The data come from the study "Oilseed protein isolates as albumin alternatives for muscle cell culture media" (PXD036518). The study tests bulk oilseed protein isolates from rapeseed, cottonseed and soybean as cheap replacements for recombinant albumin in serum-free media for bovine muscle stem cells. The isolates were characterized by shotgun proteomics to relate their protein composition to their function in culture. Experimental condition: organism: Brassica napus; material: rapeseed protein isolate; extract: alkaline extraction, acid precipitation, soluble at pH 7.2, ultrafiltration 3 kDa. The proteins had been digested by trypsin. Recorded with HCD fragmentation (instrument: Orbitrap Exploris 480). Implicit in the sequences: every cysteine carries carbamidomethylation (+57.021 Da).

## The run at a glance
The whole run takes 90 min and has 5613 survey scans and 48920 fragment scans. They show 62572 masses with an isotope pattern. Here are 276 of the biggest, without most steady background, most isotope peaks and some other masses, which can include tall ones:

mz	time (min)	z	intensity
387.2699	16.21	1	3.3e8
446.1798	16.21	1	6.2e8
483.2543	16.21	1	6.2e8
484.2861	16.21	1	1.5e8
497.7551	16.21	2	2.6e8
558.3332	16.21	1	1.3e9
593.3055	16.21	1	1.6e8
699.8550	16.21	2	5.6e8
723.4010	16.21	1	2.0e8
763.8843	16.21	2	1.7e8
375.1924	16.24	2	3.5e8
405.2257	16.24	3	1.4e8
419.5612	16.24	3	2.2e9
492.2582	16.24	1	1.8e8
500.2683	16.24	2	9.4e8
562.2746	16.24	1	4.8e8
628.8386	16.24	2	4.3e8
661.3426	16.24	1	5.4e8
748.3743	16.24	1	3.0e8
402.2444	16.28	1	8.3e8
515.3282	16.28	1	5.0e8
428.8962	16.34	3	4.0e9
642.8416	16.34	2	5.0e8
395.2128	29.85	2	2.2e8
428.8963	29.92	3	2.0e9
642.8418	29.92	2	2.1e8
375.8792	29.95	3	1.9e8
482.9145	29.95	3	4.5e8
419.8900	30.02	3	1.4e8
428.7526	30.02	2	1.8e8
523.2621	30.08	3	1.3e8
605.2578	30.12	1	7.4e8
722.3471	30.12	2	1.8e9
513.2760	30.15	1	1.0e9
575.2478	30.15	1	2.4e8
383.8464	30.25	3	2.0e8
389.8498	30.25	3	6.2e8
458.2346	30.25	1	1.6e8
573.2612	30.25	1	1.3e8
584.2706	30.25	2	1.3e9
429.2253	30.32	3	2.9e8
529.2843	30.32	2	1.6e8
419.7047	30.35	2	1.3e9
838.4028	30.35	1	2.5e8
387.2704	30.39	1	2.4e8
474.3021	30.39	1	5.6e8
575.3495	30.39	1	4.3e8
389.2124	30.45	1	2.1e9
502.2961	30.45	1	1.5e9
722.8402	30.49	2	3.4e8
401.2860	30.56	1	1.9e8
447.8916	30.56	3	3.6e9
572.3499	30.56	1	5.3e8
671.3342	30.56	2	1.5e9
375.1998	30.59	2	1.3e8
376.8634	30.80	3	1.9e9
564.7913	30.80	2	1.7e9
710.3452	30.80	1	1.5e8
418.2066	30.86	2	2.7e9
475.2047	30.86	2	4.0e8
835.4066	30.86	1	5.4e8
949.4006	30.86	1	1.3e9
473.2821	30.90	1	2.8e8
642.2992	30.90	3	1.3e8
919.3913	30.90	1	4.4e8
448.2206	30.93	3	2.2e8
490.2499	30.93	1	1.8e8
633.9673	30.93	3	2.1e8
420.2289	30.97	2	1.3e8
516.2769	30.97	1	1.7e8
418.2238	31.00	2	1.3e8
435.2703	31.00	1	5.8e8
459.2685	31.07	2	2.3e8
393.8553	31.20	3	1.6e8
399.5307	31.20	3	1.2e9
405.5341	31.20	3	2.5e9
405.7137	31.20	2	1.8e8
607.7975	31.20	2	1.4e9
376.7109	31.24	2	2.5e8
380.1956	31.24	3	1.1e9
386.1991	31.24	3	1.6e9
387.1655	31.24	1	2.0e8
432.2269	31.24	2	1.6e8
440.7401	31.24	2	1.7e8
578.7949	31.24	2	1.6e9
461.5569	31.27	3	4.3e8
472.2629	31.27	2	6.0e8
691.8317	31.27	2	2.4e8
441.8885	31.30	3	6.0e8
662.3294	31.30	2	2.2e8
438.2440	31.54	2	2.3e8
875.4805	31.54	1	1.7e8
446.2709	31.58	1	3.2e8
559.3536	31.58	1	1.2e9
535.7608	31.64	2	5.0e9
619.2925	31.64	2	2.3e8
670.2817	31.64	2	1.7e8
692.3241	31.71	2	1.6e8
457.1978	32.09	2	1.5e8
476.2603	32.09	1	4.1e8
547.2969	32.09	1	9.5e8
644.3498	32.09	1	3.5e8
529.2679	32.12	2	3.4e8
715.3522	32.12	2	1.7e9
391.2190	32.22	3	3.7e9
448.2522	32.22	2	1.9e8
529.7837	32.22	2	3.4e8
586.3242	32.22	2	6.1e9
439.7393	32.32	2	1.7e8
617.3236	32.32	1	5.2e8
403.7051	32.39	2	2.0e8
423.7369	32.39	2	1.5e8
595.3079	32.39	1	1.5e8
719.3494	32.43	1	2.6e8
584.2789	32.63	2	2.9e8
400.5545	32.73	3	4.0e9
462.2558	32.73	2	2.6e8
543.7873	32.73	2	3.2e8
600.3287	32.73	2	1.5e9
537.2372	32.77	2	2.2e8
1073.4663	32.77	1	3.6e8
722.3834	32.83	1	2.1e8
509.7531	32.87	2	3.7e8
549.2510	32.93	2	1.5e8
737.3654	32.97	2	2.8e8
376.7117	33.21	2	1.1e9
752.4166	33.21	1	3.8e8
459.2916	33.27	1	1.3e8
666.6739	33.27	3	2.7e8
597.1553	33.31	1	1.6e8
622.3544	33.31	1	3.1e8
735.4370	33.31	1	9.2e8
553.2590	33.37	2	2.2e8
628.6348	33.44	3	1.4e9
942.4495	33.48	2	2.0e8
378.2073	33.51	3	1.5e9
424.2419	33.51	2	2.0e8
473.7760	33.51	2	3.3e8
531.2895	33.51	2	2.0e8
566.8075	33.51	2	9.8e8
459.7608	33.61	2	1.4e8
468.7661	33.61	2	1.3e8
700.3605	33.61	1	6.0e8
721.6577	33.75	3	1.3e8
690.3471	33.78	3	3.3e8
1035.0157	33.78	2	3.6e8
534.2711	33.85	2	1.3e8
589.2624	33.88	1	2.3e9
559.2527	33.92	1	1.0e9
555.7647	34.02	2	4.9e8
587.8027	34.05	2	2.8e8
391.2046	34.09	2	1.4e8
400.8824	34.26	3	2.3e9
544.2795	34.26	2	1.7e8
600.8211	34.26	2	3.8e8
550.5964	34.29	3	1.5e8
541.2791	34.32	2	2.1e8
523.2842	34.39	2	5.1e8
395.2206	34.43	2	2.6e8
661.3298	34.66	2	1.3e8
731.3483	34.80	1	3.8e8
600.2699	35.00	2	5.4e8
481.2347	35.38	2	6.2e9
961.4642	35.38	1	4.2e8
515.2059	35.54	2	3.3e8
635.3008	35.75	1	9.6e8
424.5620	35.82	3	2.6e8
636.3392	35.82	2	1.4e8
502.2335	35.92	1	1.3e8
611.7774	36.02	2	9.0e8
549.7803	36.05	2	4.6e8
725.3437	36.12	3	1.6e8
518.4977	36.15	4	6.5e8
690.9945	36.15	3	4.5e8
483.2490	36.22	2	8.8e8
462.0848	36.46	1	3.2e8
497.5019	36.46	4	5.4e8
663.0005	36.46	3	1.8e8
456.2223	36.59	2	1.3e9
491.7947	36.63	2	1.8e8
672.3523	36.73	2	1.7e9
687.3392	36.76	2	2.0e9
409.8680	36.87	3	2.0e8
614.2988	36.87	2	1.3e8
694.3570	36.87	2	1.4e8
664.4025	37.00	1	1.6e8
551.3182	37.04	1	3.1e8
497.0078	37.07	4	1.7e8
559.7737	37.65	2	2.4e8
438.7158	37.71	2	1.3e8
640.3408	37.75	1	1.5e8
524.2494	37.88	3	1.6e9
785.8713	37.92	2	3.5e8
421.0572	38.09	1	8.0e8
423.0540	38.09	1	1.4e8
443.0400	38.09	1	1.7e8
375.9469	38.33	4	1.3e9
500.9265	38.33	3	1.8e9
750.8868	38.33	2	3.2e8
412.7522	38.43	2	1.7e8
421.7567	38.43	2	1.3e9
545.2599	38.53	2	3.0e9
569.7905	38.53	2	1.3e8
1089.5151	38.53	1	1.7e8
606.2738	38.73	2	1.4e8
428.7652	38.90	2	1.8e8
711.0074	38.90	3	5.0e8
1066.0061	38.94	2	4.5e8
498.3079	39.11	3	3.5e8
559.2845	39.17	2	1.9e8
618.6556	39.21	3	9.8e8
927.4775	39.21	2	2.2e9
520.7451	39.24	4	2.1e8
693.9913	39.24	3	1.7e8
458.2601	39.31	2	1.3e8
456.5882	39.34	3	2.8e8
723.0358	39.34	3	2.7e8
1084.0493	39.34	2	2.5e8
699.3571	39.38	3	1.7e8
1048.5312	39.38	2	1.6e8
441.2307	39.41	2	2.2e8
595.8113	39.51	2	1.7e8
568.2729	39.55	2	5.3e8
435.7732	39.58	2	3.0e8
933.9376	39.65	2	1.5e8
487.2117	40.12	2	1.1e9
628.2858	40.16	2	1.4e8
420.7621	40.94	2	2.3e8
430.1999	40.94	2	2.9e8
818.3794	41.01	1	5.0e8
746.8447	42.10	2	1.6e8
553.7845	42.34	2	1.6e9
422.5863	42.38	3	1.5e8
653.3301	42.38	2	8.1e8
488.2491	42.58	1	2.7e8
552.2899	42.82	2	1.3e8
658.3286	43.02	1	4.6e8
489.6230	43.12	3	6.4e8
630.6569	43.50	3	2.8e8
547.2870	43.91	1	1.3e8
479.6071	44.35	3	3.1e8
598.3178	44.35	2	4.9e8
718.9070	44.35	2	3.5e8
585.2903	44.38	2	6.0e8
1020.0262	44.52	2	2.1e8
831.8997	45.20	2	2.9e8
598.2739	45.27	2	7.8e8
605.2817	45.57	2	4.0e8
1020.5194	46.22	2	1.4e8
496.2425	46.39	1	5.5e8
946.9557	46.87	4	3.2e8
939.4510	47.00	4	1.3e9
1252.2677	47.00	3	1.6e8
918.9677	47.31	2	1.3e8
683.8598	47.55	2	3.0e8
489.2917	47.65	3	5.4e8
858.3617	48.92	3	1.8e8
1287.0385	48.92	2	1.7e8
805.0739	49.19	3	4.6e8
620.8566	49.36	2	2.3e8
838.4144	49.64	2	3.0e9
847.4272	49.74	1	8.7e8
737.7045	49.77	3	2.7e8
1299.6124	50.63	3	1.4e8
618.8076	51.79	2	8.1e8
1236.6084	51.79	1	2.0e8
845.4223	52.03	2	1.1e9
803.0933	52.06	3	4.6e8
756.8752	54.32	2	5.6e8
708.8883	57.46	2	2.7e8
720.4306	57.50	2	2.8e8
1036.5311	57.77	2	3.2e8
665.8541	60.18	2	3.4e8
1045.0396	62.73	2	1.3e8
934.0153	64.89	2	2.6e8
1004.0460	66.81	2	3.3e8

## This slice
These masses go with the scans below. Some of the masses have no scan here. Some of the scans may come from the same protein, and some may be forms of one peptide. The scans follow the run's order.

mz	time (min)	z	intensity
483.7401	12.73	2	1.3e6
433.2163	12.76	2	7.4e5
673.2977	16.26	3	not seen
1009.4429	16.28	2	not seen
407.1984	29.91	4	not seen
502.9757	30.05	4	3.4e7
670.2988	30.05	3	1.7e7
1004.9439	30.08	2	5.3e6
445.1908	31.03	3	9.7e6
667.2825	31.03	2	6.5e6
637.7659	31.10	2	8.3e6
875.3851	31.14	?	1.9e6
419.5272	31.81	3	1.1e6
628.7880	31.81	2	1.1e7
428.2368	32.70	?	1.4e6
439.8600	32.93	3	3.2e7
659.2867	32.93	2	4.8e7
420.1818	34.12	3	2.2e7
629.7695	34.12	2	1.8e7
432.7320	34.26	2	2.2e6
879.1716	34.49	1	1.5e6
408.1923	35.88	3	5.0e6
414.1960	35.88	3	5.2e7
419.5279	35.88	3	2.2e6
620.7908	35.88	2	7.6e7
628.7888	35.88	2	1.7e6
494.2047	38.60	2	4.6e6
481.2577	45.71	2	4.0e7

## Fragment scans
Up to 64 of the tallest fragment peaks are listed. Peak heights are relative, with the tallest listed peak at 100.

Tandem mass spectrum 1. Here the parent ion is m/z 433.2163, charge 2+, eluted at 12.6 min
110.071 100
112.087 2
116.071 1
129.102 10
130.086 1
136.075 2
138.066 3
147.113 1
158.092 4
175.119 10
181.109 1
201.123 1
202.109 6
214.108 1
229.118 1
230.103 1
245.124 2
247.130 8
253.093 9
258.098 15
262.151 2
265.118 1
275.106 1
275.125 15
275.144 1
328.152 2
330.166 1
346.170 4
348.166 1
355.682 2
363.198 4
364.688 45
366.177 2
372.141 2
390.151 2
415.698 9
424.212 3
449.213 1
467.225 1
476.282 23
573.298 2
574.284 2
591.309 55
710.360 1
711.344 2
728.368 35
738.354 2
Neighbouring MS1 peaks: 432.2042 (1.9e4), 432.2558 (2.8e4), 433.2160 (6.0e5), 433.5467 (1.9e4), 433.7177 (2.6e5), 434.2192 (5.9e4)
Proposed sequence: HHDITSR (prob. 99%)
Protein: Oleosin Bn-III (P29110)
Peak annotations: y1 at 175.119, y2 at 262.151, y3 at 363.198, y4 at 476.282, y5 at 591.309, y6 at 728.368, y6(2+) at 364.688, b2 at 275.125, b3 at 390.151, y1-NH3 at 158.092, y2-NH3 at 245.124, y3-NH3 at 346.170, y5-H2O at 573.298, y5-NH3 at 574.284, y6-H2O at 710.360, y6-NH3 at 711.344, y6-H2O(2+) at 355.682, b3-H2O at 372.141, a2 at 247.130, precursor-H2O(2+) at 424.212, internal DI-CO at 201.123, internal DI at 229.118, internal HD at 253.093, internal DIT at 330.166, internal HDI at 366.177, internal HDIT at 467.225, immonium H at 110.071, immonium R-NH3 at 112.087

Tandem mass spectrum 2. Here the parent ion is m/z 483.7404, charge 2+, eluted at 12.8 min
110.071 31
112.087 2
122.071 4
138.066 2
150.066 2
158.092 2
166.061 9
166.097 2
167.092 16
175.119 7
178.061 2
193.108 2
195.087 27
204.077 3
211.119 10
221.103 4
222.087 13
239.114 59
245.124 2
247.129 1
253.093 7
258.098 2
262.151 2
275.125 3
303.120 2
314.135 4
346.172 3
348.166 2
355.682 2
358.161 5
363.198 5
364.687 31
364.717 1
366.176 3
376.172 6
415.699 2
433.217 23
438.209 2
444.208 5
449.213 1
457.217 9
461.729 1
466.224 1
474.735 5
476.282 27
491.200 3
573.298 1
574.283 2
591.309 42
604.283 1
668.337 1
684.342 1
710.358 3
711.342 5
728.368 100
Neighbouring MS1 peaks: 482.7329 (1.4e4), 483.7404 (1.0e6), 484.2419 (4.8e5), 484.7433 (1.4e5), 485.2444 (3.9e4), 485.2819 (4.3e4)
Relative to scan 1, this peptide measures about 101.05 Da heavier. The peaks in common include scan 1's y1, y2, y3, y4, y5, y6 and y6(2+). Shifted by that mass: scan 1's b2 to 376.172 (b3 here), b3 to 491.200 (b4 here).
Proposed sequence: THHDITSR (prob. 99%)
Protein: Oleosin Bn-III (P29110)
Peak annotations: y1 at 175.119, y2 at 262.151, y3 at 363.198, y4 at 476.282, y5 at 591.309, y6 at 728.368, y6(2+) at 364.687, y7(2+) at 433.217, b2 at 239.114, b3 at 376.172, b4 at 491.200, b5 at 604.283, y1-NH3 at 158.092, y2-NH3 at 245.124, y3-NH3 at 346.172, y5-H2O at 573.298, y5-NH3 at 574.283, y6-H2O at 710.358, y6-NH3 at 711.342, y6-H2O(2+) at 355.682, b2-H2O at 221.103, b3-H2O at 358.161, a2 at 211.119, precursor-H2O(2+) at 474.735, internal HH-CO at 247.129, internal HD at 253.093, internal HH at 275.125, internal HDI at 366.176, immonium H at 110.071, immonium R-NH3 at 112.087

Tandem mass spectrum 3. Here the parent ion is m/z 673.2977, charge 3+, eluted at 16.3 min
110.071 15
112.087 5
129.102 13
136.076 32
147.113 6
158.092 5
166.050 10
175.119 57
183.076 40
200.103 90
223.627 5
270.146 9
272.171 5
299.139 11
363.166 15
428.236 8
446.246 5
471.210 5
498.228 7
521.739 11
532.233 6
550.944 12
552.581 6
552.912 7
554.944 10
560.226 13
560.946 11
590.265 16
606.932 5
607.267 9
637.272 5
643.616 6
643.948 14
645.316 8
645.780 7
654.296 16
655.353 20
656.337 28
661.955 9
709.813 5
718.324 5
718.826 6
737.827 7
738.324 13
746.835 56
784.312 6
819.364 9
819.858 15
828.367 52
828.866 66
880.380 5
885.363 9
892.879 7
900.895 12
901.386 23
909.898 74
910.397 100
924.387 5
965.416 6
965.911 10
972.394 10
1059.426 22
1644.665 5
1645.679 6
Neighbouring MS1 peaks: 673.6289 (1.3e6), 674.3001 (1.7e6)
Proposed sequence: AQYYGQQHTGGEHDRDR (prob. 99%)
Protein: a variant or close relative of Oleosin Bn-III (P29110)
Peak annotations: y1 at 175.119, y3 at 446.246, y3(2+) at 223.627, y8(2+) at 471.210, y9(2+) at 521.739, y10(2+) at 590.265, y11(2+) at 654.296, y12(2+) at 718.324, y13(2+) at 746.835, y14(2+) at 828.367, y14(3+) at 552.581, y15(2+) at 909.898, y15(3+) at 606.932, b2 at 200.103, b3 at 363.166, y1-NH3 at 158.092, y3-H2O at 428.236, y8-NH3 at 924.387, y11-NH3(2+) at 645.780, y12-NH3(2+) at 709.813, y13-H2O(2+) at 737.827, y13-NH3(2+) at 738.324, y14-H2O(2+) at 819.364, y14-NH3(2+) at 819.858, y15-H2O(2+) at 900.895, y15-NH3(2+) at 901.386, y16-NH3(2+) at 965.416, b2-NH3 at 183.076, immonium H at 110.071, immonium R-NH3 at 112.087, immonium Y at 136.076, y14(3+)+i at 552.912, y15(3+)+i at 607.267, y12(2+)+i at 718.826, y14(2+)+i at 828.866, y15(2+)+i at 910.397, y16-NH3(2+)+i at 965.911

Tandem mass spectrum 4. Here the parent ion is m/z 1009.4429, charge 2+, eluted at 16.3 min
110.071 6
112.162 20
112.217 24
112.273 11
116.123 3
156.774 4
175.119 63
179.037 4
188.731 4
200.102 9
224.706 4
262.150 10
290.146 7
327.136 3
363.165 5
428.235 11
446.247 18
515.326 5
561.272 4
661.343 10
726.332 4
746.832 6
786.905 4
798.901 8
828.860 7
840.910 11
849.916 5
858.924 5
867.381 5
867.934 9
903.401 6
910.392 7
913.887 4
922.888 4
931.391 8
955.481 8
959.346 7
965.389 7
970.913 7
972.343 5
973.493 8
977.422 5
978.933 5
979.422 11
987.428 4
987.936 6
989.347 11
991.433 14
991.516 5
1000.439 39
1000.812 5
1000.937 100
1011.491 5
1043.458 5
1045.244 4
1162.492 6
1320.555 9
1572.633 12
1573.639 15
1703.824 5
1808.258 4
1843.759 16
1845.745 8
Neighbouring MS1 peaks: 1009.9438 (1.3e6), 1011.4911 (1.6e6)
Same neutral mass as scan 3, at another charge and at about the same time. The peaks in common include scan 3's b2, b3, y1, y3 and y13(2+).
Proposed sequence: AQYYGQQHTGGEHDRDR (prob. 99%)
Protein: a variant or close relative of Oleosin Bn-III (P29110)
Peak annotations: y1 at 175.119, y2 at 290.146, y3 at 446.247, y4 at 561.272, y13(2+) at 746.832, b2 at 200.102, b3 at 363.165, b12 at 1320.555, b14 at 1572.633, b16 at 1843.759, y3-H2O at 428.235, y10-NH3 at 1162.492, precursor-H2O(2+) at 1000.439, precursor-NH3(2+) at 1000.937, internal YY at 327.136, immonium H at 110.071, b14+i at 1573.639

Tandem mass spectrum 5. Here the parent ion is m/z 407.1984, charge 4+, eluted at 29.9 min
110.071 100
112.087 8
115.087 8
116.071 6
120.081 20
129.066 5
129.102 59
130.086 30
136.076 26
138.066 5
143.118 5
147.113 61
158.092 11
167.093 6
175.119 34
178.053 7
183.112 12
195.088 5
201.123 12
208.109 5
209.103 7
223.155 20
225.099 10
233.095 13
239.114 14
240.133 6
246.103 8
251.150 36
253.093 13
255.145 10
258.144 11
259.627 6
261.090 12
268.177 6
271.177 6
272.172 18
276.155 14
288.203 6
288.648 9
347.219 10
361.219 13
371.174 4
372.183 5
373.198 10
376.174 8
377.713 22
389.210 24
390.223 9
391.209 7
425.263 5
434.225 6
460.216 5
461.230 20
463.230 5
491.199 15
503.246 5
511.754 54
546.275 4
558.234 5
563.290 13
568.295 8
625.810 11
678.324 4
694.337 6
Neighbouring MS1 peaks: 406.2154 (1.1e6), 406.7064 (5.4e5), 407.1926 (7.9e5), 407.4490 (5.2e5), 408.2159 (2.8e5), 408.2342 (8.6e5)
Relative to scan 2, this peptide measures about 659.30 Da heavier. The peaks in common include that scan's b2, b3, b4 and y1. Shifted by that mass, divided by the ion's charge: that scan's y6(2+) to 694.337 (y11(2+) here).
Proposed sequence: THHDITSRDQYPR (prob. 99%)
Protein: Oleosin Bn-III (P29110)
Peak annotations: y1 at 175.119, y2 at 272.172, y4 at 563.290, y5 at 678.324, y7(2+) at 461.230, y8(2+) at 511.754, y9(2+) at 568.295, y10(2+) at 625.810, y11(2+) at 694.337, y11(3+) at 463.230, b2 at 239.114, b3 at 376.174, b4 at 491.199, b4(2+) at 246.103, y1-NH3 at 158.092, y2-NH3 at 255.145, y8-NH3(2+) at 503.246, internal HD-CO at 225.099, internal HD at 253.093, internal TSRD at 460.216, immonium H at 110.071, immonium R-NH3 at 112.087, immonium Y at 136.076

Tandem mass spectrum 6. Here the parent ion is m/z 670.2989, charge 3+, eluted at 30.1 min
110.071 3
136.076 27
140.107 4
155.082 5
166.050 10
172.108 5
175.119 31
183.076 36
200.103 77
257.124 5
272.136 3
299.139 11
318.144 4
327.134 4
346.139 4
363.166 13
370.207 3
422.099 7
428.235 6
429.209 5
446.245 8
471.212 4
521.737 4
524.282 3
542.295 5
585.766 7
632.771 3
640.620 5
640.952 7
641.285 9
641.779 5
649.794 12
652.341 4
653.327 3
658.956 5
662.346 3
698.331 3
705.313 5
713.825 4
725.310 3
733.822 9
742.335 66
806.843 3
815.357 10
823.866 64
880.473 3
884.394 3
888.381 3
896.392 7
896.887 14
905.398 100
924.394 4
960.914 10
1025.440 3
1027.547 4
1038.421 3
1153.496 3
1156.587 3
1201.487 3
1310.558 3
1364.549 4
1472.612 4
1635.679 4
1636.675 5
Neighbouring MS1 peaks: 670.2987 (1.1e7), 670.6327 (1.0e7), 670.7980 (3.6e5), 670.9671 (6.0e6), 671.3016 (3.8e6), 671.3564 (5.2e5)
Proposed sequence: AQYYGQQQTGGEHDRDR (prob. 99%)
Protein: a variant or close relative of Oleosin Bn-III (P29110)
Peak annotations: y1 at 175.119, y3 at 446.245, y5 at 698.331, y7 at 884.394, y8(2+) at 471.212, y9(2+) at 521.737, y10(2+) at 585.766, y11(2+) at 649.794, y12(2+) at 713.825, y13(2+) at 742.335, y14(2+) at 823.866, y15(2+) at 905.398, b2 at 200.103, b3 at 363.166, y2-H2O at 272.136, y3-H2O at 428.235, y8-NH3 at 924.394, y9-NH3 at 1025.440, y10-NH3 at 1153.496, y11-NH3(2+) at 641.285, y12-NH3(2+) at 705.313, y13-NH3(2+) at 733.822, y14-NH3(2+) at 815.357, y15-H2O(2+) at 896.392, y15-NH3(2+) at 896.887, y16-NH3(2+) at 960.914, b2-NH3 at 183.076, b3-NH3 at 346.139, a2 at 172.108, internal QQ at 257.124, internal YY-CO at 299.139, internal YY at 327.134, immonium H at 110.071, immonium Y at 136.076

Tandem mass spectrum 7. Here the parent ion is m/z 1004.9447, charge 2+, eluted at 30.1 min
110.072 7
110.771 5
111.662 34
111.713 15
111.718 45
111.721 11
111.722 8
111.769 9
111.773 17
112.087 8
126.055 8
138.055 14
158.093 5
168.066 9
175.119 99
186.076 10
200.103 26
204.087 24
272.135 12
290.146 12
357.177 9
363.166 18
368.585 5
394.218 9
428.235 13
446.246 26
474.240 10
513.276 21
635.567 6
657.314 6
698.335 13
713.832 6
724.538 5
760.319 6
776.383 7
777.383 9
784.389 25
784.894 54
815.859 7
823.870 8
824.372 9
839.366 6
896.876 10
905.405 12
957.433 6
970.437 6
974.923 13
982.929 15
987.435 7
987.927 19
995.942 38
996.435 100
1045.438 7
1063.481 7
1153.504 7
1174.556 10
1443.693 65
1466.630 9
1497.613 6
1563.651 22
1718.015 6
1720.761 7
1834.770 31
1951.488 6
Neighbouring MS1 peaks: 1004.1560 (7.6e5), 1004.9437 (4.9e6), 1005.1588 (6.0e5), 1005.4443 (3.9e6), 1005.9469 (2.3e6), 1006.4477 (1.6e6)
Same neutral mass as scan 6, at another charge and at about the same time. Shared peaks include that scan's b2, b3, y1, y3, y5, y12(2+), y14(2+) and y15(2+).
Proposed sequence: AQYYGQQQTGGEHDRDR (prob. 99%)
Protein: a variant or close relative of Oleosin Bn-III (P29110)
Peak annotations: y1 at 175.119, y2 at 290.146, y3 at 446.246, y5 at 698.335, y12(2+) at 713.832, y14(2+) at 823.870, y15(2+) at 905.405, b2 at 200.103, b3 at 363.166, b7 at 839.366, b14 at 1563.651, b16 at 1834.770, y1-NH3 at 158.093, y2-H2O at 272.135, y3-H2O at 428.235, y10-NH3 at 1153.504, y13-NH3 at 1466.630, y15-NH3(2+) at 896.876, precursor-H2O(2+) at 995.942, precursor-NH3(2+) at 996.435, immonium H at 110.072, immonium R-NH3 at 112.087, y14(2+)+i at 824.372

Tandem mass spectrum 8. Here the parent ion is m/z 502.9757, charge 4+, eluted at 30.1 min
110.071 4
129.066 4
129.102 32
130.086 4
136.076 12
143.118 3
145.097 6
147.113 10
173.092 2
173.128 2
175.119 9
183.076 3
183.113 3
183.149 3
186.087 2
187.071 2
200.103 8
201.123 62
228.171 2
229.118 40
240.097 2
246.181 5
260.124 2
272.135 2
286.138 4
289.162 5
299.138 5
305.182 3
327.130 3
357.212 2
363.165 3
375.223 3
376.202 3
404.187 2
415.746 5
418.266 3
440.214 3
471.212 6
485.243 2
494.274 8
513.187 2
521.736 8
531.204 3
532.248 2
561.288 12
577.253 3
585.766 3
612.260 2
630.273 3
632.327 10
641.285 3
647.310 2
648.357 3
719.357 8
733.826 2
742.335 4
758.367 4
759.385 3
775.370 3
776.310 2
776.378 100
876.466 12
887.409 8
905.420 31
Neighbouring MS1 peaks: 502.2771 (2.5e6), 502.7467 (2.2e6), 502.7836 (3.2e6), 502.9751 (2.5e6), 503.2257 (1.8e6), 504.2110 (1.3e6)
Same neutral mass as scan 7, in a different charge state and at about the same time. The peaks in common include that scan's b2, b3 and y1.
Proposed sequence: AQYYGQQQTGGEHDRDR (prob. 90%)
Protein: a variant or close relative of Oleosin Bn-III (P29110)
Peak annotations: y1 at 175.119, y8(2+) at 471.212, y9(2+) at 521.736, y10(2+) at 585.766, y13(2+) at 742.335, b2 at 200.103, b3 at 363.165, b16(3+) at 612.260, y2-H2O at 272.135, y10-NH3(2+) at 577.253, y11-NH3(2+) at 641.285, y13-NH3(2+) at 733.826, b2-NH3 at 183.076, immonium H at 110.071, immonium Y at 136.076

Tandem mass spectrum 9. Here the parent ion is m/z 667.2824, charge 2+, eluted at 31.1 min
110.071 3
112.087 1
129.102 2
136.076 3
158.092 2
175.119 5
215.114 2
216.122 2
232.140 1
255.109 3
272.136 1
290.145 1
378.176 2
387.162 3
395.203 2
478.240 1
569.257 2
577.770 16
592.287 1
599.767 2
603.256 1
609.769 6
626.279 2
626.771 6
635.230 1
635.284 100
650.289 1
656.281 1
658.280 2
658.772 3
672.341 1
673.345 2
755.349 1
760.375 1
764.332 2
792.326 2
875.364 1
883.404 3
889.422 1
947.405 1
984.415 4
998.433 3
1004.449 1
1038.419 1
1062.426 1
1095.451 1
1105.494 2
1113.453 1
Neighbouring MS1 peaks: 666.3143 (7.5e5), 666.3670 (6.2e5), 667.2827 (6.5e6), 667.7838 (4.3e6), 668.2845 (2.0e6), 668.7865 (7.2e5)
Proposed sequence: DRDQYNM[+15.9949]YGR (prob. 99%)
Protein: Oleosin Bn-III (P29110)
Peak annotations: y1 at 175.119, y2 at 232.140, y3 at 395.203, y5 at 656.281, y7 at 947.405, y8 at 1062.426, y9(2+) at 609.769, b2 at 272.136, b3 at 387.162, b6 at 792.326, y1-NH3 at 158.092, y2-NH3 at 215.114, y3-NH3 at 378.176, y4-CH4SO at 478.240, y5-CH4SO at 592.287, y6-CH4SO at 755.349, y7-CH4SO at 883.404, y8-CH4SO at 998.433, y9-CH4SO(2+) at 577.770, b2-NH3 at 255.109, b7-CH4SO at 875.364, b8-CH4SO at 1038.419, b9-CH4SO at 1095.451, a6 at 764.332, precursor-CH4SO(2+) at 635.284, precursor-H2O(2+) at 658.280, precursor-NH3(2+) at 658.772, immonium R-NH3 at 112.087, immonium Y at 136.076

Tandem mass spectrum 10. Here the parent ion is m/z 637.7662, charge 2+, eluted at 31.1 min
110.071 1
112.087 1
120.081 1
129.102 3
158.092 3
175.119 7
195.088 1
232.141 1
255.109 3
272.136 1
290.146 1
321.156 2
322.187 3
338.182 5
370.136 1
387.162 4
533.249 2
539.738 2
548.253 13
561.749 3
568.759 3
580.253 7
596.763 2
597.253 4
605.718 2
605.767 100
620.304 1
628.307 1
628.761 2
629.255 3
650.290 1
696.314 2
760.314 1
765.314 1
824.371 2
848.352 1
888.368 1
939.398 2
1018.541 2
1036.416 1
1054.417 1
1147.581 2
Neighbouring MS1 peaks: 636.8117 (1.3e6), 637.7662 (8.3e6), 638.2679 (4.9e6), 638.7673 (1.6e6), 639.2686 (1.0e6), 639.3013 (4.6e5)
Proposed sequence: DRDQYSMM[+15.9949]GR (prob. 50%); or DRDQYSM[+15.9949]MGR (prob. 50%)
The fragments leave the site open.
Protein: Oleosin Bn-III (P29110)
Peak annotations, taking the likeliest candidate: y1 at 175.119, y2 at 232.141, y5 at 597.253, y6 at 760.314, y7 at 888.368, y9(2+) at 580.253, b2 at 272.136, b3 at 387.162, b6 at 765.314, y1-NH3 at 158.092, y5-CH4SO at 533.249, y6-CH4SO at 696.314, y7-CH4SO at 824.371, y8-CH4SO at 939.398, y9-CH4SO(2+) at 548.253, b2-NH3 at 255.109, b3-NH3 at 370.136, b9-CH4SO at 1036.416, precursor-CH4SO(2+) at 605.767, precursor-H2O(2+) at 628.761, precursor-NH3(2+) at 629.255, immonium R-NH3 at 112.087

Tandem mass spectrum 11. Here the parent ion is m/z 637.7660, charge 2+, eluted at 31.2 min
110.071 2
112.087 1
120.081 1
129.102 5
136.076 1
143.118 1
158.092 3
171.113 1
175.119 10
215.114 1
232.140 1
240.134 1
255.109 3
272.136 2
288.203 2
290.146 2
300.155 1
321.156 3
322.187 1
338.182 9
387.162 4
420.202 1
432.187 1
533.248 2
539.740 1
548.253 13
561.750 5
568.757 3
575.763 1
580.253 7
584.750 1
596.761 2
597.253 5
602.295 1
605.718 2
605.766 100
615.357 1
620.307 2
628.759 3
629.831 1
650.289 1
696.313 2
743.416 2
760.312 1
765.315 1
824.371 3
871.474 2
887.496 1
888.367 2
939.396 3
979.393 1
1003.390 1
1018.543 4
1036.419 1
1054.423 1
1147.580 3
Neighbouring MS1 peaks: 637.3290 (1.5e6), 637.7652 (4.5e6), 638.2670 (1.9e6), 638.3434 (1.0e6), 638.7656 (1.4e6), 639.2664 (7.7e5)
Proposed sequence: DRDQYSM[+15.9949]MGR (prob. 50%); or DRDQYSMM[+15.9949]GR (prob. 50%)
The fragments leave the site open.
Protein: Oleosin Bn-III (P29110)
Peak annotations, taking the likeliest candidate: y1 at 175.119, y2 at 232.140, y5 at 597.253, y6 at 760.312, y7 at 888.367, y8 at 1003.390, y9(2+) at 580.253, b2 at 272.136, b3 at 387.162, b6 at 765.315, y1-NH3 at 158.092, y2-NH3 at 215.114, y5-CH4SO at 533.248, y6-CH4SO at 696.313, y7-CH4SO at 824.371, y8-CH4SO at 939.396, y9-CH4SO(2+) at 548.253, b2-NH3 at 255.109, b8-CH4SO at 979.393, b9-CH4SO at 1036.419, precursor-CH4SO(2+) at 605.766, precursor-H2O(2+) at 628.759, immonium R-NH3 at 112.087, immonium Y at 136.076

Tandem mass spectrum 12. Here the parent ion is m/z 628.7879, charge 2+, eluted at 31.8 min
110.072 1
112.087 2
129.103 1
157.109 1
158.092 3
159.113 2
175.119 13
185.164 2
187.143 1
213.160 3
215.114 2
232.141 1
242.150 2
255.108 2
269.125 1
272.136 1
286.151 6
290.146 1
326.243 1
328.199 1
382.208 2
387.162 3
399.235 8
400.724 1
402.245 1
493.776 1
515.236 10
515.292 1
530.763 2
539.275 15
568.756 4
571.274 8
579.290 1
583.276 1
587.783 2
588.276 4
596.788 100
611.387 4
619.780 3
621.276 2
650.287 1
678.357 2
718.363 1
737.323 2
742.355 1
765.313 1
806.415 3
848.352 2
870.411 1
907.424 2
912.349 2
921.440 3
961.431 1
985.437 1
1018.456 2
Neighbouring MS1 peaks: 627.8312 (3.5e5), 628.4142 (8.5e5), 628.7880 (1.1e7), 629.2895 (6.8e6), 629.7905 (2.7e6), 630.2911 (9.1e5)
Proposed sequence: DRDQYSM[+15.9949]IGR (prob. 99%)
Protein: Oleosin Bn-III (P29110)
Peak annotations: y1 at 175.119, y2 at 232.141, y5 at 579.290, y5(2+) at 290.146, y6 at 742.355, y7 at 870.411, y8 at 985.437, y9(2+) at 571.274, b2 at 272.136, b3 at 387.162, b6 at 765.313, b7 at 912.349, y1-H2O at 157.109, y1-NH3 at 158.092, y2-NH3 at 215.114, y3-NH3 at 328.199, y5-CH4SO at 515.292, y6-CH4SO at 678.357, y7-CH4SO at 806.415, y8-CH4SO at 921.440, y9-CH4SO(2+) at 539.275, b2-NH3 at 255.108, b7-CH4SO at 848.352, b8-CH4SO at 961.431, b9-CH4SO at 1018.456, a6 at 737.323, precursor-CH4SO(2+) at 596.788, precursor-H2O(2+) at 619.780, immonium R-NH3 at 112.087

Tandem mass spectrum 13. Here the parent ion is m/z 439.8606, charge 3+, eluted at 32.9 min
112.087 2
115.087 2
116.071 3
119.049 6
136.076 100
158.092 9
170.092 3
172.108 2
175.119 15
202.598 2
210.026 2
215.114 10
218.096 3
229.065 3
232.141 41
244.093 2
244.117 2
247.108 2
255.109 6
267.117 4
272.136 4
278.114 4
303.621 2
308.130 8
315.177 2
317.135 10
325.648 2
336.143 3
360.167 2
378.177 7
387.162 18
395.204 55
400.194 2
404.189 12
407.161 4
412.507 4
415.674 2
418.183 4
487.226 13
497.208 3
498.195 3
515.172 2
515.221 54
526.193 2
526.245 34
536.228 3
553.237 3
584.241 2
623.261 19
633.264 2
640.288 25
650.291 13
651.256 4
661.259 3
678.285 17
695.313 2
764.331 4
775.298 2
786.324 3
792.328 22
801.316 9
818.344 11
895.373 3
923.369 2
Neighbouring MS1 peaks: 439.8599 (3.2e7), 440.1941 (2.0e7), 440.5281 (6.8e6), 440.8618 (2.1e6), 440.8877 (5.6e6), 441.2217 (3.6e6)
Against scan 9, this peptide measures about 15.99 Da lighter. Recurring here: scan 9's b2, b3, b6, y1, y2 and y3. Shifted by that mass: scan 9's y5 to 640.288.
Proposed sequence: DRDQYNMYGR (prob. 99%)
Protein: Oleosin Bn-III (P29110)
Peak annotations: y1 at 175.119, y2 at 232.141, y3 at 395.204, y4 at 526.245, y5 at 640.288, b2 at 272.136, b3 at 387.162, b4 at 515.221, b5 at 678.285, b6 at 792.328, b7 at 923.369, y1-NH3 at 158.092, y2-NH3 at 215.114, y3-NH3 at 378.177, y5-NH3 at 623.261, y6-NH3 at 786.324, b2-NH3 at 255.109, b4-H2O at 497.208, b4-NH3 at 498.195, b5-NH3 at 661.259, b6-NH3 at 775.298, a4 at 487.226, a5 at 650.291, a6 at 764.331, a7 at 895.373, internal DQ at 244.093, internal YN at 278.114, internal RDQ at 400.194, immonium R-NH3 at 112.087, immonium Y at 136.076

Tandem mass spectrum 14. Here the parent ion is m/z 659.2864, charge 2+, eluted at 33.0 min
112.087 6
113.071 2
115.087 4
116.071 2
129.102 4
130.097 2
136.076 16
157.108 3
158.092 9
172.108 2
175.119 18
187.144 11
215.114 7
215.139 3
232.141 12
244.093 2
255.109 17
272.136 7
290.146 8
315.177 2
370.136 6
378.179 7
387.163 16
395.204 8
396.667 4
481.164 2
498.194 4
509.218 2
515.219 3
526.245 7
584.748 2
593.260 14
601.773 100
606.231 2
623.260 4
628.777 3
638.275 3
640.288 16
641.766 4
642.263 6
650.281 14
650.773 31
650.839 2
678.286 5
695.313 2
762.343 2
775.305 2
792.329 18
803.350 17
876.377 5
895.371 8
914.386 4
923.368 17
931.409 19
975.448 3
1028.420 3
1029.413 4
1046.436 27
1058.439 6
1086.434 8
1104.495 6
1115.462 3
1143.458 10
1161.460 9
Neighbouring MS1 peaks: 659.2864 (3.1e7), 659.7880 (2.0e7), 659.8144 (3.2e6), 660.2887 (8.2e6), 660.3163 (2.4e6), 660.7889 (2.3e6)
The same neutral mass as scan 13, at another charge and at about the same time. The peaks in common include scan 13's b5, b6, b7, y1, y2, y3, y4 and y5.
Proposed sequence: DRDQYNMYGR (prob. 99%)
Protein: Oleosin Bn-III (P29110)
Peak annotations: y1 at 175.119, y2 at 232.141, y3 at 395.204, y4 at 526.245, y5 at 640.288, y6 at 803.350, y7 at 931.409, y8 at 1046.436, y9(2+) at 601.773, b2 at 272.136, b3 at 387.163, b4 at 515.219, b5 at 678.286, b6 at 792.329, b6(2+) at 396.667, b7 at 923.368, b8 at 1086.434, b9 at 1143.458, y1-H2O at 157.108, y1-NH3 at 158.092, y2-NH3 at 215.114, y3-NH3 at 378.179, y4-NH3 at 509.218, y5-NH3 at 623.260, y7-NH3 at 914.386, y8-H2O at 1028.420, y8-NH3 at 1029.413, y9-NH3(2+) at 593.260, b2-NH3 at 255.109, b3-NH3 at 370.136, b4-NH3 at 498.194, b6-NH3 at 775.305, a7 at 895.371, a8 at 1058.439, a9 at 1115.462, precursor-H2O(2+) at 650.281, precursor-NH3(2+) at 650.773, internal DQ at 244.093, immonium R-NH3 at 112.087, immonium Y at 136.076
Apparently also in the isolation window: TIEVNNTDAEGR/2 at m/z 659.81, with b2 at 215.139, y7 at 762.343, y8 at 876.377, y9 at 975.448, y10 at 1104.495

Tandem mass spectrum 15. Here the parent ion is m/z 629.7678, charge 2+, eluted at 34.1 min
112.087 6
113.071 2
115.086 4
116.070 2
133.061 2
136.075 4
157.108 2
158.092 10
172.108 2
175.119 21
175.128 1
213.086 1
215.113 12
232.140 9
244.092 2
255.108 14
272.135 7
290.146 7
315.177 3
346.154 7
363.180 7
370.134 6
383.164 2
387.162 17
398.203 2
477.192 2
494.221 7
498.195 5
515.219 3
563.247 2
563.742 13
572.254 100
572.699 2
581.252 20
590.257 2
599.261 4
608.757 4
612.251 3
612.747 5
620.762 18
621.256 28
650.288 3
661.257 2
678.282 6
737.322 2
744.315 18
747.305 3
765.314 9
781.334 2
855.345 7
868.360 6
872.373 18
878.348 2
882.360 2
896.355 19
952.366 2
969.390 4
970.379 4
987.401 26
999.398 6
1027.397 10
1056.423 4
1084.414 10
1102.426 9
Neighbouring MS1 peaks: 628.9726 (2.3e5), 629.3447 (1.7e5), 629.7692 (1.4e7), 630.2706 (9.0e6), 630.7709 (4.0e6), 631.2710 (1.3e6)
Proposed sequence: DRDQYSMMGR (prob. 99%)
Protein: Oleosin Bn-III (P29110)
Peak annotations: y1 at 175.119, y2 at 232.140, y3 at 363.180, y4 at 494.221, y5 at 581.252, y6 at 744.315, y7 at 872.373, y8 at 987.401, y9(2+) at 572.254, b2 at 272.135, b3 at 387.162, b4 at 515.219, b5 at 678.282, b6 at 765.314, b6(2+) at 383.164, b7 at 896.355, b8 at 1027.397, b9 at 1084.414, y1-H2O at 157.108, y1-NH3 at 158.092, y2-NH3 at 215.113, y3-NH3 at 346.154, y4-NH3 at 477.192, y5-H2O at 563.247, y7-NH3 at 855.345, y8-H2O at 969.390, y8-NH3 at 970.379, y9-NH3(2+) at 563.742, b2-NH3 at 255.108, b3-NH3 at 370.134, b4-NH3 at 498.195, b5-NH3 at 661.257, b6-H2O at 747.305, b7-H2O at 878.348, a5 at 650.288, a6 at 737.322, a7 at 868.360, a8 at 999.398, a9 at 1056.423, precursor-H2O(2+) at 620.762, precursor-NH3(2+) at 621.256, internal DQ at 244.092, immonium R-NH3 at 112.087, immonium Y at 136.075

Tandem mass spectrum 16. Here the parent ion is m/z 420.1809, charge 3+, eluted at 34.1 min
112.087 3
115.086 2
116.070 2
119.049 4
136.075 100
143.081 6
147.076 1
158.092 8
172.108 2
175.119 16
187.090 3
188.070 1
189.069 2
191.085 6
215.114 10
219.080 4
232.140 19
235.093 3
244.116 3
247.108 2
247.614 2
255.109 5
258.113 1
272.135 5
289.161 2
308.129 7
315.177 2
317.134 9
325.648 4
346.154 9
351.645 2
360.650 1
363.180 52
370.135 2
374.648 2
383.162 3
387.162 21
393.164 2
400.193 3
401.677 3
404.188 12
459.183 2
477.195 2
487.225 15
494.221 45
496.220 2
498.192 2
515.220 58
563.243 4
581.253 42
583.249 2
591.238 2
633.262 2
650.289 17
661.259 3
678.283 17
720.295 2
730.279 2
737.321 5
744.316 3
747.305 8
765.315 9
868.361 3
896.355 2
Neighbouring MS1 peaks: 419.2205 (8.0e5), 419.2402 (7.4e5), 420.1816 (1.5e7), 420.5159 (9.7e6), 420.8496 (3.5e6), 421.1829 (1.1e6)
Same neutral mass as scan 15, at another charge and at about the same time. Shared peaks include scan 15's b6(2+), b7, y1, y2, y3, y4, y5 and y6.
Proposed sequence: DRDQYSMMGR (prob. 99%)
Protein: Oleosin Bn-III (P29110)
Peak annotations: y1 at 175.119, y2 at 232.140, y3 at 363.180, y4 at 494.221, y4(2+) at 247.614, y5 at 581.253, y6 at 744.316, b2 at 272.135, b3 at 387.162, b4 at 515.220, b4(2+) at 258.113, b5 at 678.283, b6 at 765.315, b6(2+) at 383.162, b7 at 896.355, y1-NH3 at 158.092, y2-NH3 at 215.114, y3-NH3 at 346.154, y4-NH3 at 477.195, y5-H2O at 563.243, b2-NH3 at 255.109, b3-NH3 at 370.135, b4-NH3 at 498.192, b5-NH3 at 661.259, b6-H2O at 747.305, b6-NH3(2+) at 374.648, a4 at 487.225, a5 at 650.289, a6 at 737.321, a7 at 868.361, internal MG at 189.069, internal SM-CO at 191.085, internal SM at 219.080, internal RDQ at 400.193, immonium R-NH3 at 112.087, immonium Y at 136.075

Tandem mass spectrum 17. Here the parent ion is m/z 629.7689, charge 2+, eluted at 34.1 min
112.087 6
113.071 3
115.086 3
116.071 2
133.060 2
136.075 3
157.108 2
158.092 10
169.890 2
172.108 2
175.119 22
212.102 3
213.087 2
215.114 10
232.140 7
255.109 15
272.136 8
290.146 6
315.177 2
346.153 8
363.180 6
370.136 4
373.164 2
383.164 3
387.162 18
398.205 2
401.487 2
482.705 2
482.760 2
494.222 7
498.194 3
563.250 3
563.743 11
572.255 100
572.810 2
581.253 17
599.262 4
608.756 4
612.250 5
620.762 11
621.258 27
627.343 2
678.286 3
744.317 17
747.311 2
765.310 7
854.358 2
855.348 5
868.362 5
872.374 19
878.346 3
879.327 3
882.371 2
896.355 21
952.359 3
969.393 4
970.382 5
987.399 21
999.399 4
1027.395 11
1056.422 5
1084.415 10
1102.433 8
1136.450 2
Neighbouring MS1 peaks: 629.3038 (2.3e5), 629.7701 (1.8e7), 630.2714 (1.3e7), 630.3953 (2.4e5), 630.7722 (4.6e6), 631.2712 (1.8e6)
The same precursor as scan 15 and at about the same time. Shared peaks include scan 15's y2, y3, y4, y5, y6, y7, y8 and y9(2+).
Proposed sequence: DRDQYSMMGR (prob. 99%)
Protein: Oleosin Bn-III (P29110)
Peak annotations: y1 at 175.119, y2 at 232.140, y3 at 363.180, y4 at 494.222, y5 at 581.253, y6 at 744.317, y7 at 872.374, y8 at 987.399, y9(2+) at 572.255, b2 at 272.136, b3 at 387.162, b5 at 678.286, b6 at 765.310, b6(2+) at 383.164, b7 at 896.355, b8 at 1027.395, b9 at 1084.415, y1-H2O at 157.108, y1-NH3 at 158.092, y2-NH3 at 215.114, y3-NH3 at 346.153, y7-H2O at 854.358, y7-NH3 at 855.348, y8-H2O at 969.393, y8-NH3 at 970.382, y9-NH3(2+) at 563.743, b2-NH3 at 255.109, b3-NH3 at 370.136, b4-NH3 at 498.194, b6-H2O at 747.311, b7-H2O at 878.346, b7-NH3 at 879.327, a7 at 868.362, a8 at 999.399, a9 at 1056.422, precursor-H2O(2+) at 620.762, precursor-NH3(2+) at 621.258, immonium R-NH3 at 112.087, immonium Y at 136.075

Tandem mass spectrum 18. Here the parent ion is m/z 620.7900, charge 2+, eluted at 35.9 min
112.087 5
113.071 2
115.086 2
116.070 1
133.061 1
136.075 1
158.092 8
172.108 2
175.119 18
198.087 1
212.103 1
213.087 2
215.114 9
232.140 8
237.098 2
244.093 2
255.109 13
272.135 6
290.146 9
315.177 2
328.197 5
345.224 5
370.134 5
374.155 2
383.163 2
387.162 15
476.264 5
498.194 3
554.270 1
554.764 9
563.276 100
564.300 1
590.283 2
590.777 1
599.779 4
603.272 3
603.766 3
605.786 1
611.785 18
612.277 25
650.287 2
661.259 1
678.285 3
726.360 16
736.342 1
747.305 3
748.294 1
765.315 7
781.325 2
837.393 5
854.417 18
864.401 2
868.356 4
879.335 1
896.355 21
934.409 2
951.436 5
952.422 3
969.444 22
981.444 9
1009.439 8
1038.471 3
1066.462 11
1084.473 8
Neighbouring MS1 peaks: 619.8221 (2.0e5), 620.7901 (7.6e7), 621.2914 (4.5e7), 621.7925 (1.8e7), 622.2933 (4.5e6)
Against scan 12, the neutral mass is about 16.00 Da lighter. The peaks in common include that scan's b2, b3, b6, y1 and y2. Shifted by that mass, divided by the ion's charge: scan 12's b7 to 896.355, y6 to 726.360, y7 to 854.417, y8 to 969.444, y9(2+) to 563.276.
Proposed sequence: DRDQYSMIGR (prob. 99%)
Protein: Oleosin Bn-III (P29110)
Peak annotations: y1 at 175.119, y2 at 232.140, y3 at 345.224, y4 at 476.264, y6 at 726.360, y7 at 854.417, y8 at 969.444, y9(2+) at 563.276, b2 at 272.135, b3 at 387.162, b5 at 678.285, b6 at 765.315, b6(2+) at 383.163, b7 at 896.355, b8 at 1009.439, b9 at 1066.462, y1-NH3 at 158.092, y2-NH3 at 215.114, y3-NH3 at 328.197, y7-NH3 at 837.393, y8-H2O at 951.436, y8-NH3 at 952.422, y9-H2O(2+) at 554.270, y9-NH3(2+) at 554.764, b2-NH3 at 255.109, b3-NH3 at 370.134, b4-NH3 at 498.194, b5-NH3 at 661.259, b6-H2O at 747.305, b6-NH3 at 748.294, b6-H2O(2+) at 374.155, b7-NH3 at 879.335, a5 at 650.287, a7 at 868.356, a8 at 981.444, a9 at 1038.471, precursor-H2O(2+) at 611.785, precursor-NH3(2+) at 612.277, internal DQ at 244.093, immonium R-NH3 at 112.087, immonium Y at 136.075

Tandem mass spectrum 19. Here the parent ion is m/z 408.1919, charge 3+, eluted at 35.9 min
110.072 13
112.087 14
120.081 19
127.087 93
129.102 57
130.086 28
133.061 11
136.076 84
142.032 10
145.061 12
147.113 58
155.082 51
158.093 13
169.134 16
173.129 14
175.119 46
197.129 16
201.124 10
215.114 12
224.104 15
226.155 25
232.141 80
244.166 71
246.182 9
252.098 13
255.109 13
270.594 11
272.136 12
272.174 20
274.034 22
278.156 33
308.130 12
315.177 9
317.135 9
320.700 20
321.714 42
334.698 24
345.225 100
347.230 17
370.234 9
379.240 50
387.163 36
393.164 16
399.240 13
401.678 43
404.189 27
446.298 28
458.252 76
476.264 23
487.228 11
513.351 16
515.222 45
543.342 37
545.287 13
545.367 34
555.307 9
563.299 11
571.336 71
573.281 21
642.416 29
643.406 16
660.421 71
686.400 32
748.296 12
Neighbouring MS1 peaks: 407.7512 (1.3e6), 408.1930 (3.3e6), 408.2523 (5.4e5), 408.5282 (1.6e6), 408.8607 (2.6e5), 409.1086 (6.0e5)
Against scan 18, the neutral mass is about 18.01 Da lighter. Recurring here: scan 18's b2, b3, y1, y2, y3 and y4.
Proposed sequence: DRDQYS[-18.0106]MIGR (prob. 85%); or another sequence or form (prob. 15%)
Protein: Oleosin Bn-III (P29110)
Peak annotations: y1 at 175.119, y2 at 232.141, y3 at 345.225, y4 at 476.264, y5 at 545.287, b2 at 272.136, b3 at 387.163, b4 at 515.222, y1-NH3 at 158.093, y2-NH3 at 215.114, y4-H2O at 458.252, b2-NH3 at 255.109, a4 at 487.228, immonium R-NH3 at 112.087, immonium Y at 136.076

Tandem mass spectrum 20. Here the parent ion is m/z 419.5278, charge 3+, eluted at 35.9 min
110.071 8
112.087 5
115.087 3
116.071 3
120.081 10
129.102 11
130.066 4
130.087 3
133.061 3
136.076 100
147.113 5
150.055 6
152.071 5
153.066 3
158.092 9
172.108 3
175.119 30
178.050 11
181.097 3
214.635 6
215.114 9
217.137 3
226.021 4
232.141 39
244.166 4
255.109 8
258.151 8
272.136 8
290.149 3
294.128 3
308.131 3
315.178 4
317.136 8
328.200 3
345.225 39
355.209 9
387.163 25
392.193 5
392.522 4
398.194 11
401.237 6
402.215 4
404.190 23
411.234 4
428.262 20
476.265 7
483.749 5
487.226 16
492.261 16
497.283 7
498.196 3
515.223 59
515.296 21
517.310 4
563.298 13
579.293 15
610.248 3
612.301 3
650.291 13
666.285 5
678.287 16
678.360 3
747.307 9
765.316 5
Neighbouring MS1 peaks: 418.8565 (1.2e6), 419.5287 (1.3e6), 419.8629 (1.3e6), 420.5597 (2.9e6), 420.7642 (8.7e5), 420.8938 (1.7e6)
Same neutral mass as scan 12, at another charge, but 4 min later. Shared peaks include that scan's b2, b3, b6, y1, y2, y5 and y5(2+).
Proposed sequence: DRDQYSM[+15.9949]IGR (prob. 99%)
Protein: Oleosin Bn-III (P29110)
Peak annotations: y1 at 175.119, y2 at 232.141, y3 at 345.225, y4 at 492.261, y5 at 579.293, y5(2+) at 290.149, b2 at 272.136, b3 at 387.163, b4 at 515.223, b5 at 678.287, b6 at 765.316, y1-NH3 at 158.092, y2-NH3 at 215.114, y3-NH3 at 328.200, y4-CH4SO at 428.262, y5-CH4SO at 515.296, y5-CH4SO(2+) at 258.151, y6-CH4SO at 678.360, b2-NH3 at 255.109, b4-NH3 at 498.196, b6-H2O at 747.307, a4 at 487.226, a5 at 650.291, precursor-CH4SO(3+) at 398.194, immonium R-NH3 at 112.087, immonium Y at 136.076

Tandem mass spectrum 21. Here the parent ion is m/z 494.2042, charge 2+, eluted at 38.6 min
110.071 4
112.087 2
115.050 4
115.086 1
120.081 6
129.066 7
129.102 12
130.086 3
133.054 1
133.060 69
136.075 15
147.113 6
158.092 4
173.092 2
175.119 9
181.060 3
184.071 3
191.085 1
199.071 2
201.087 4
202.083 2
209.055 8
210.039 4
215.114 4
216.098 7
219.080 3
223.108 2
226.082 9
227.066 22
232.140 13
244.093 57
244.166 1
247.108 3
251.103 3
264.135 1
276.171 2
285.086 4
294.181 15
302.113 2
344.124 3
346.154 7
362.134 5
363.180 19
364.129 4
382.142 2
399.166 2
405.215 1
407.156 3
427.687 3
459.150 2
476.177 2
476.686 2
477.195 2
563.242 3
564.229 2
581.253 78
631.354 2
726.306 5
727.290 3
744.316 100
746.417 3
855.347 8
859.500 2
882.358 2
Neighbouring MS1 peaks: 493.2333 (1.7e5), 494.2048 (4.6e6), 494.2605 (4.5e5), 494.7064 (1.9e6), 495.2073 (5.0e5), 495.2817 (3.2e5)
Relative to scan 16, this peptide measures about 271.13 Da lighter. Shared peaks include scan 16's y1, y2, y3, y5 and y6. Moved by the same mass: that scan's b4 to 244.093 (b2 here), b5 to 407.156 (b3 here).
Proposed sequence: DQYSMMGR (prob. 85%); or another sequence or form (prob. 15%)
Protein: Oleosin Bn-III (P29110)
Peak annotations: y1 at 175.119, y2 at 232.140, y3 at 363.180, y5 at 581.253, y6 at 744.316, b2 at 244.093, b3 at 407.156, y1-NH3 at 158.092, y2-NH3 at 215.114, y3-NH3 at 346.154, y4-NH3 at 477.195, y5-H2O at 563.242, y5-NH3 at 564.229, y6-H2O at 726.306, y6-NH3 at 727.290, y7-NH3 at 855.347, y7-H2O(2+) at 427.687, b2-H2O at 226.082, b2-NH3 at 227.066, b4-H2O at 476.177, a2 at 216.098, internal SM-CO at 191.085, internal SM at 219.080, internal YS-CO at 223.108, internal YS at 251.103, internal YSM-H2O at 364.129, internal YSM at 382.142, immonium R-NH3 at 112.087, immonium Y at 136.075

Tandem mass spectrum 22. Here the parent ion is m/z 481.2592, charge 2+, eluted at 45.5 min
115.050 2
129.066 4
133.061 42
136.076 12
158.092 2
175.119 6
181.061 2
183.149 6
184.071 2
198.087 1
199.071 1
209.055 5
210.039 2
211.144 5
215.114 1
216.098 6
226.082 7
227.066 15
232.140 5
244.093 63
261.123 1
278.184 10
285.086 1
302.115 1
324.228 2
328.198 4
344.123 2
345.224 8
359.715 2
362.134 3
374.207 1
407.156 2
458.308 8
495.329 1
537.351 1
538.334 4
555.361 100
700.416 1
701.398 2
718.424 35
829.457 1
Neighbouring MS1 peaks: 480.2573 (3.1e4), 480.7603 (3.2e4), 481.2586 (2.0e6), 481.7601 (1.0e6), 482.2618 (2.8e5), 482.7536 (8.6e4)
Proposed sequence: DQYPILGR (prob. 50%); or DQYPLLGR (prob. 50%)
Leucine and isoleucine cannot be told apart here.
Protein: a variant or close relative of Oleosin Bn-III (P29110)
Peak annotations, taking the likeliest candidate: y1 at 175.119, y2 at 232.140, y3 at 345.224, y4 at 458.308, y5 at 555.361, y5(2+) at 278.184, y6 at 718.424, y6(2+) at 359.715, b2 at 244.093, b3 at 407.156, y1-NH3 at 158.092, y2-NH3 at 215.114, y3-NH3 at 328.198, y5-NH3 at 538.334, y6-NH3 at 701.398, y7-NH3 at 829.457, b2-H2O at 226.082, b2-NH3 at 227.066, a2 at 216.098, internal PI-CO at 183.149, internal PI at 211.144, internal YP at 261.123, internal PIL at 324.228, internal YPI at 374.207, immonium Y at 136.076

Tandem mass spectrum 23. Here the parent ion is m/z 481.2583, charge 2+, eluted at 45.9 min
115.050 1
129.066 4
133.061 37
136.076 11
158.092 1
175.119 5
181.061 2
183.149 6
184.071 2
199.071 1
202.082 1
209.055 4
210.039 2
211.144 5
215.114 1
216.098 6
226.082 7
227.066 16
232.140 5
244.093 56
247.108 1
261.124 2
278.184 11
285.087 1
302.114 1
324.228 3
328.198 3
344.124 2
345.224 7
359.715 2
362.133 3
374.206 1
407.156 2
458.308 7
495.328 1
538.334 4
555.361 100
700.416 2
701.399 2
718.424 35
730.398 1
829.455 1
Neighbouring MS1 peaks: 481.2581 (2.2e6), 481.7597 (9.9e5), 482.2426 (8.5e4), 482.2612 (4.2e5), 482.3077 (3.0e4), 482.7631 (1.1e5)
Proposed sequence: DQYPILGR (prob. 50%); or DQYPLLGR (prob. 50%)
Leucine and isoleucine cannot be told apart here.
Protein: a variant or close relative of Oleosin Bn-III (P29110)
Peak annotations, taking the likeliest candidate: y1 at 175.119, y2 at 232.140, y3 at 345.224, y4 at 458.308, y5 at 555.361, y5(2+) at 278.184, y6 at 718.424, y6(2+) at 359.715, b2 at 244.093, b3 at 407.156, y1-NH3 at 158.092, y2-NH3 at 215.114, y3-NH3 at 328.198, y5-NH3 at 538.334, y6-NH3 at 701.399, y7-NH3 at 829.455, b2-H2O at 226.082, b2-NH3 at 227.066, a2 at 216.098, internal PI-CO at 183.149, internal PI at 211.144, internal YP at 261.124, internal PIL at 324.228, internal YPI at 374.206, immonium Y at 136.076

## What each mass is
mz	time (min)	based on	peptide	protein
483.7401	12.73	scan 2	THHDITSR	Oleosin Bn-III (P29110)
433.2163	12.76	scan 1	HHDITSR	Oleosin Bn-III (P29110)
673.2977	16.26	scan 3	AQYYGQQHTGGEHDRDR	a variant or close relative of Oleosin Bn-III (P29110)
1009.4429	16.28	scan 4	AQYYGQQHTGGEHDRDR	a variant or close relative of Oleosin Bn-III (P29110)
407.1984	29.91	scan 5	THHDITSRDQYPR	Oleosin Bn-III (P29110)
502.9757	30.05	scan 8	AQYYGQQQTGGEHDRDR	a variant or close relative of Oleosin Bn-III (P29110)
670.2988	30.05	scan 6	AQYYGQQQTGGEHDRDR	a variant or close relative of Oleosin Bn-III (P29110)
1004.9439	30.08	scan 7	AQYYGQQQTGGEHDRDR	a variant or close relative of Oleosin Bn-III (P29110)
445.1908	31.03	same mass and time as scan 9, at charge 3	DRDQYNM[+15.9949]YGR	Oleosin Bn-III (P29110)
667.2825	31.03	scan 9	DRDQYNM[+15.9949]YGR	Oleosin Bn-III (P29110)
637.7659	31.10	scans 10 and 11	DRDQYSMM[+15.9949]GR (site uncertain)	Oleosin Bn-III (P29110)
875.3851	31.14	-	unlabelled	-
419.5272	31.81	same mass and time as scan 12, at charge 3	DRDQYSM[+15.9949]IGR	Oleosin Bn-III (P29110)
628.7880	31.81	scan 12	DRDQYSM[+15.9949]IGR	Oleosin Bn-III (P29110)
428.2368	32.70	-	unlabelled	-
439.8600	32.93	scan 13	DRDQYNMYGR	Oleosin Bn-III (P29110)
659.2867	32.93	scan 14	DRDQYNMYGR	Oleosin Bn-III (P29110)
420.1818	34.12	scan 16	DRDQYSMMGR	Oleosin Bn-III (P29110)
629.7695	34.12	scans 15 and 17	DRDQYSMMGR	Oleosin Bn-III (P29110)
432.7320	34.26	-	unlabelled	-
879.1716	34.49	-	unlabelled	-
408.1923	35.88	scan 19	DRDQYS[-18.0106]MIGR	Oleosin Bn-III (P29110)
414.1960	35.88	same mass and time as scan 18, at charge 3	DRDQYSMIGR	Oleosin Bn-III (P29110)
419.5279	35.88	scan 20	DRDQYSM[+15.9949]IGR	Oleosin Bn-III (P29110)
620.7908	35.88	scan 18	DRDQYSMIGR	Oleosin Bn-III (P29110)
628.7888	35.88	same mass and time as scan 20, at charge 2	DRDQYSM[+15.9949]IGR	Oleosin Bn-III (P29110)
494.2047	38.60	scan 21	DQYSMMGR	Oleosin Bn-III (P29110)
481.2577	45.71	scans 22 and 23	DQYPILGR (I or L uncertain)	a variant or close relative of Oleosin Bn-III (P29110)

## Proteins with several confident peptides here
- Scans 1, 2, 3, 4, 5, 6, 7, 8, 9, 10, 11, 12, 13, 14, 15, 16, 17, 18, 19, 20, 21, 22 and 23: 10 peptides of Oleosin Bn-III (P29110) or of its close relatives.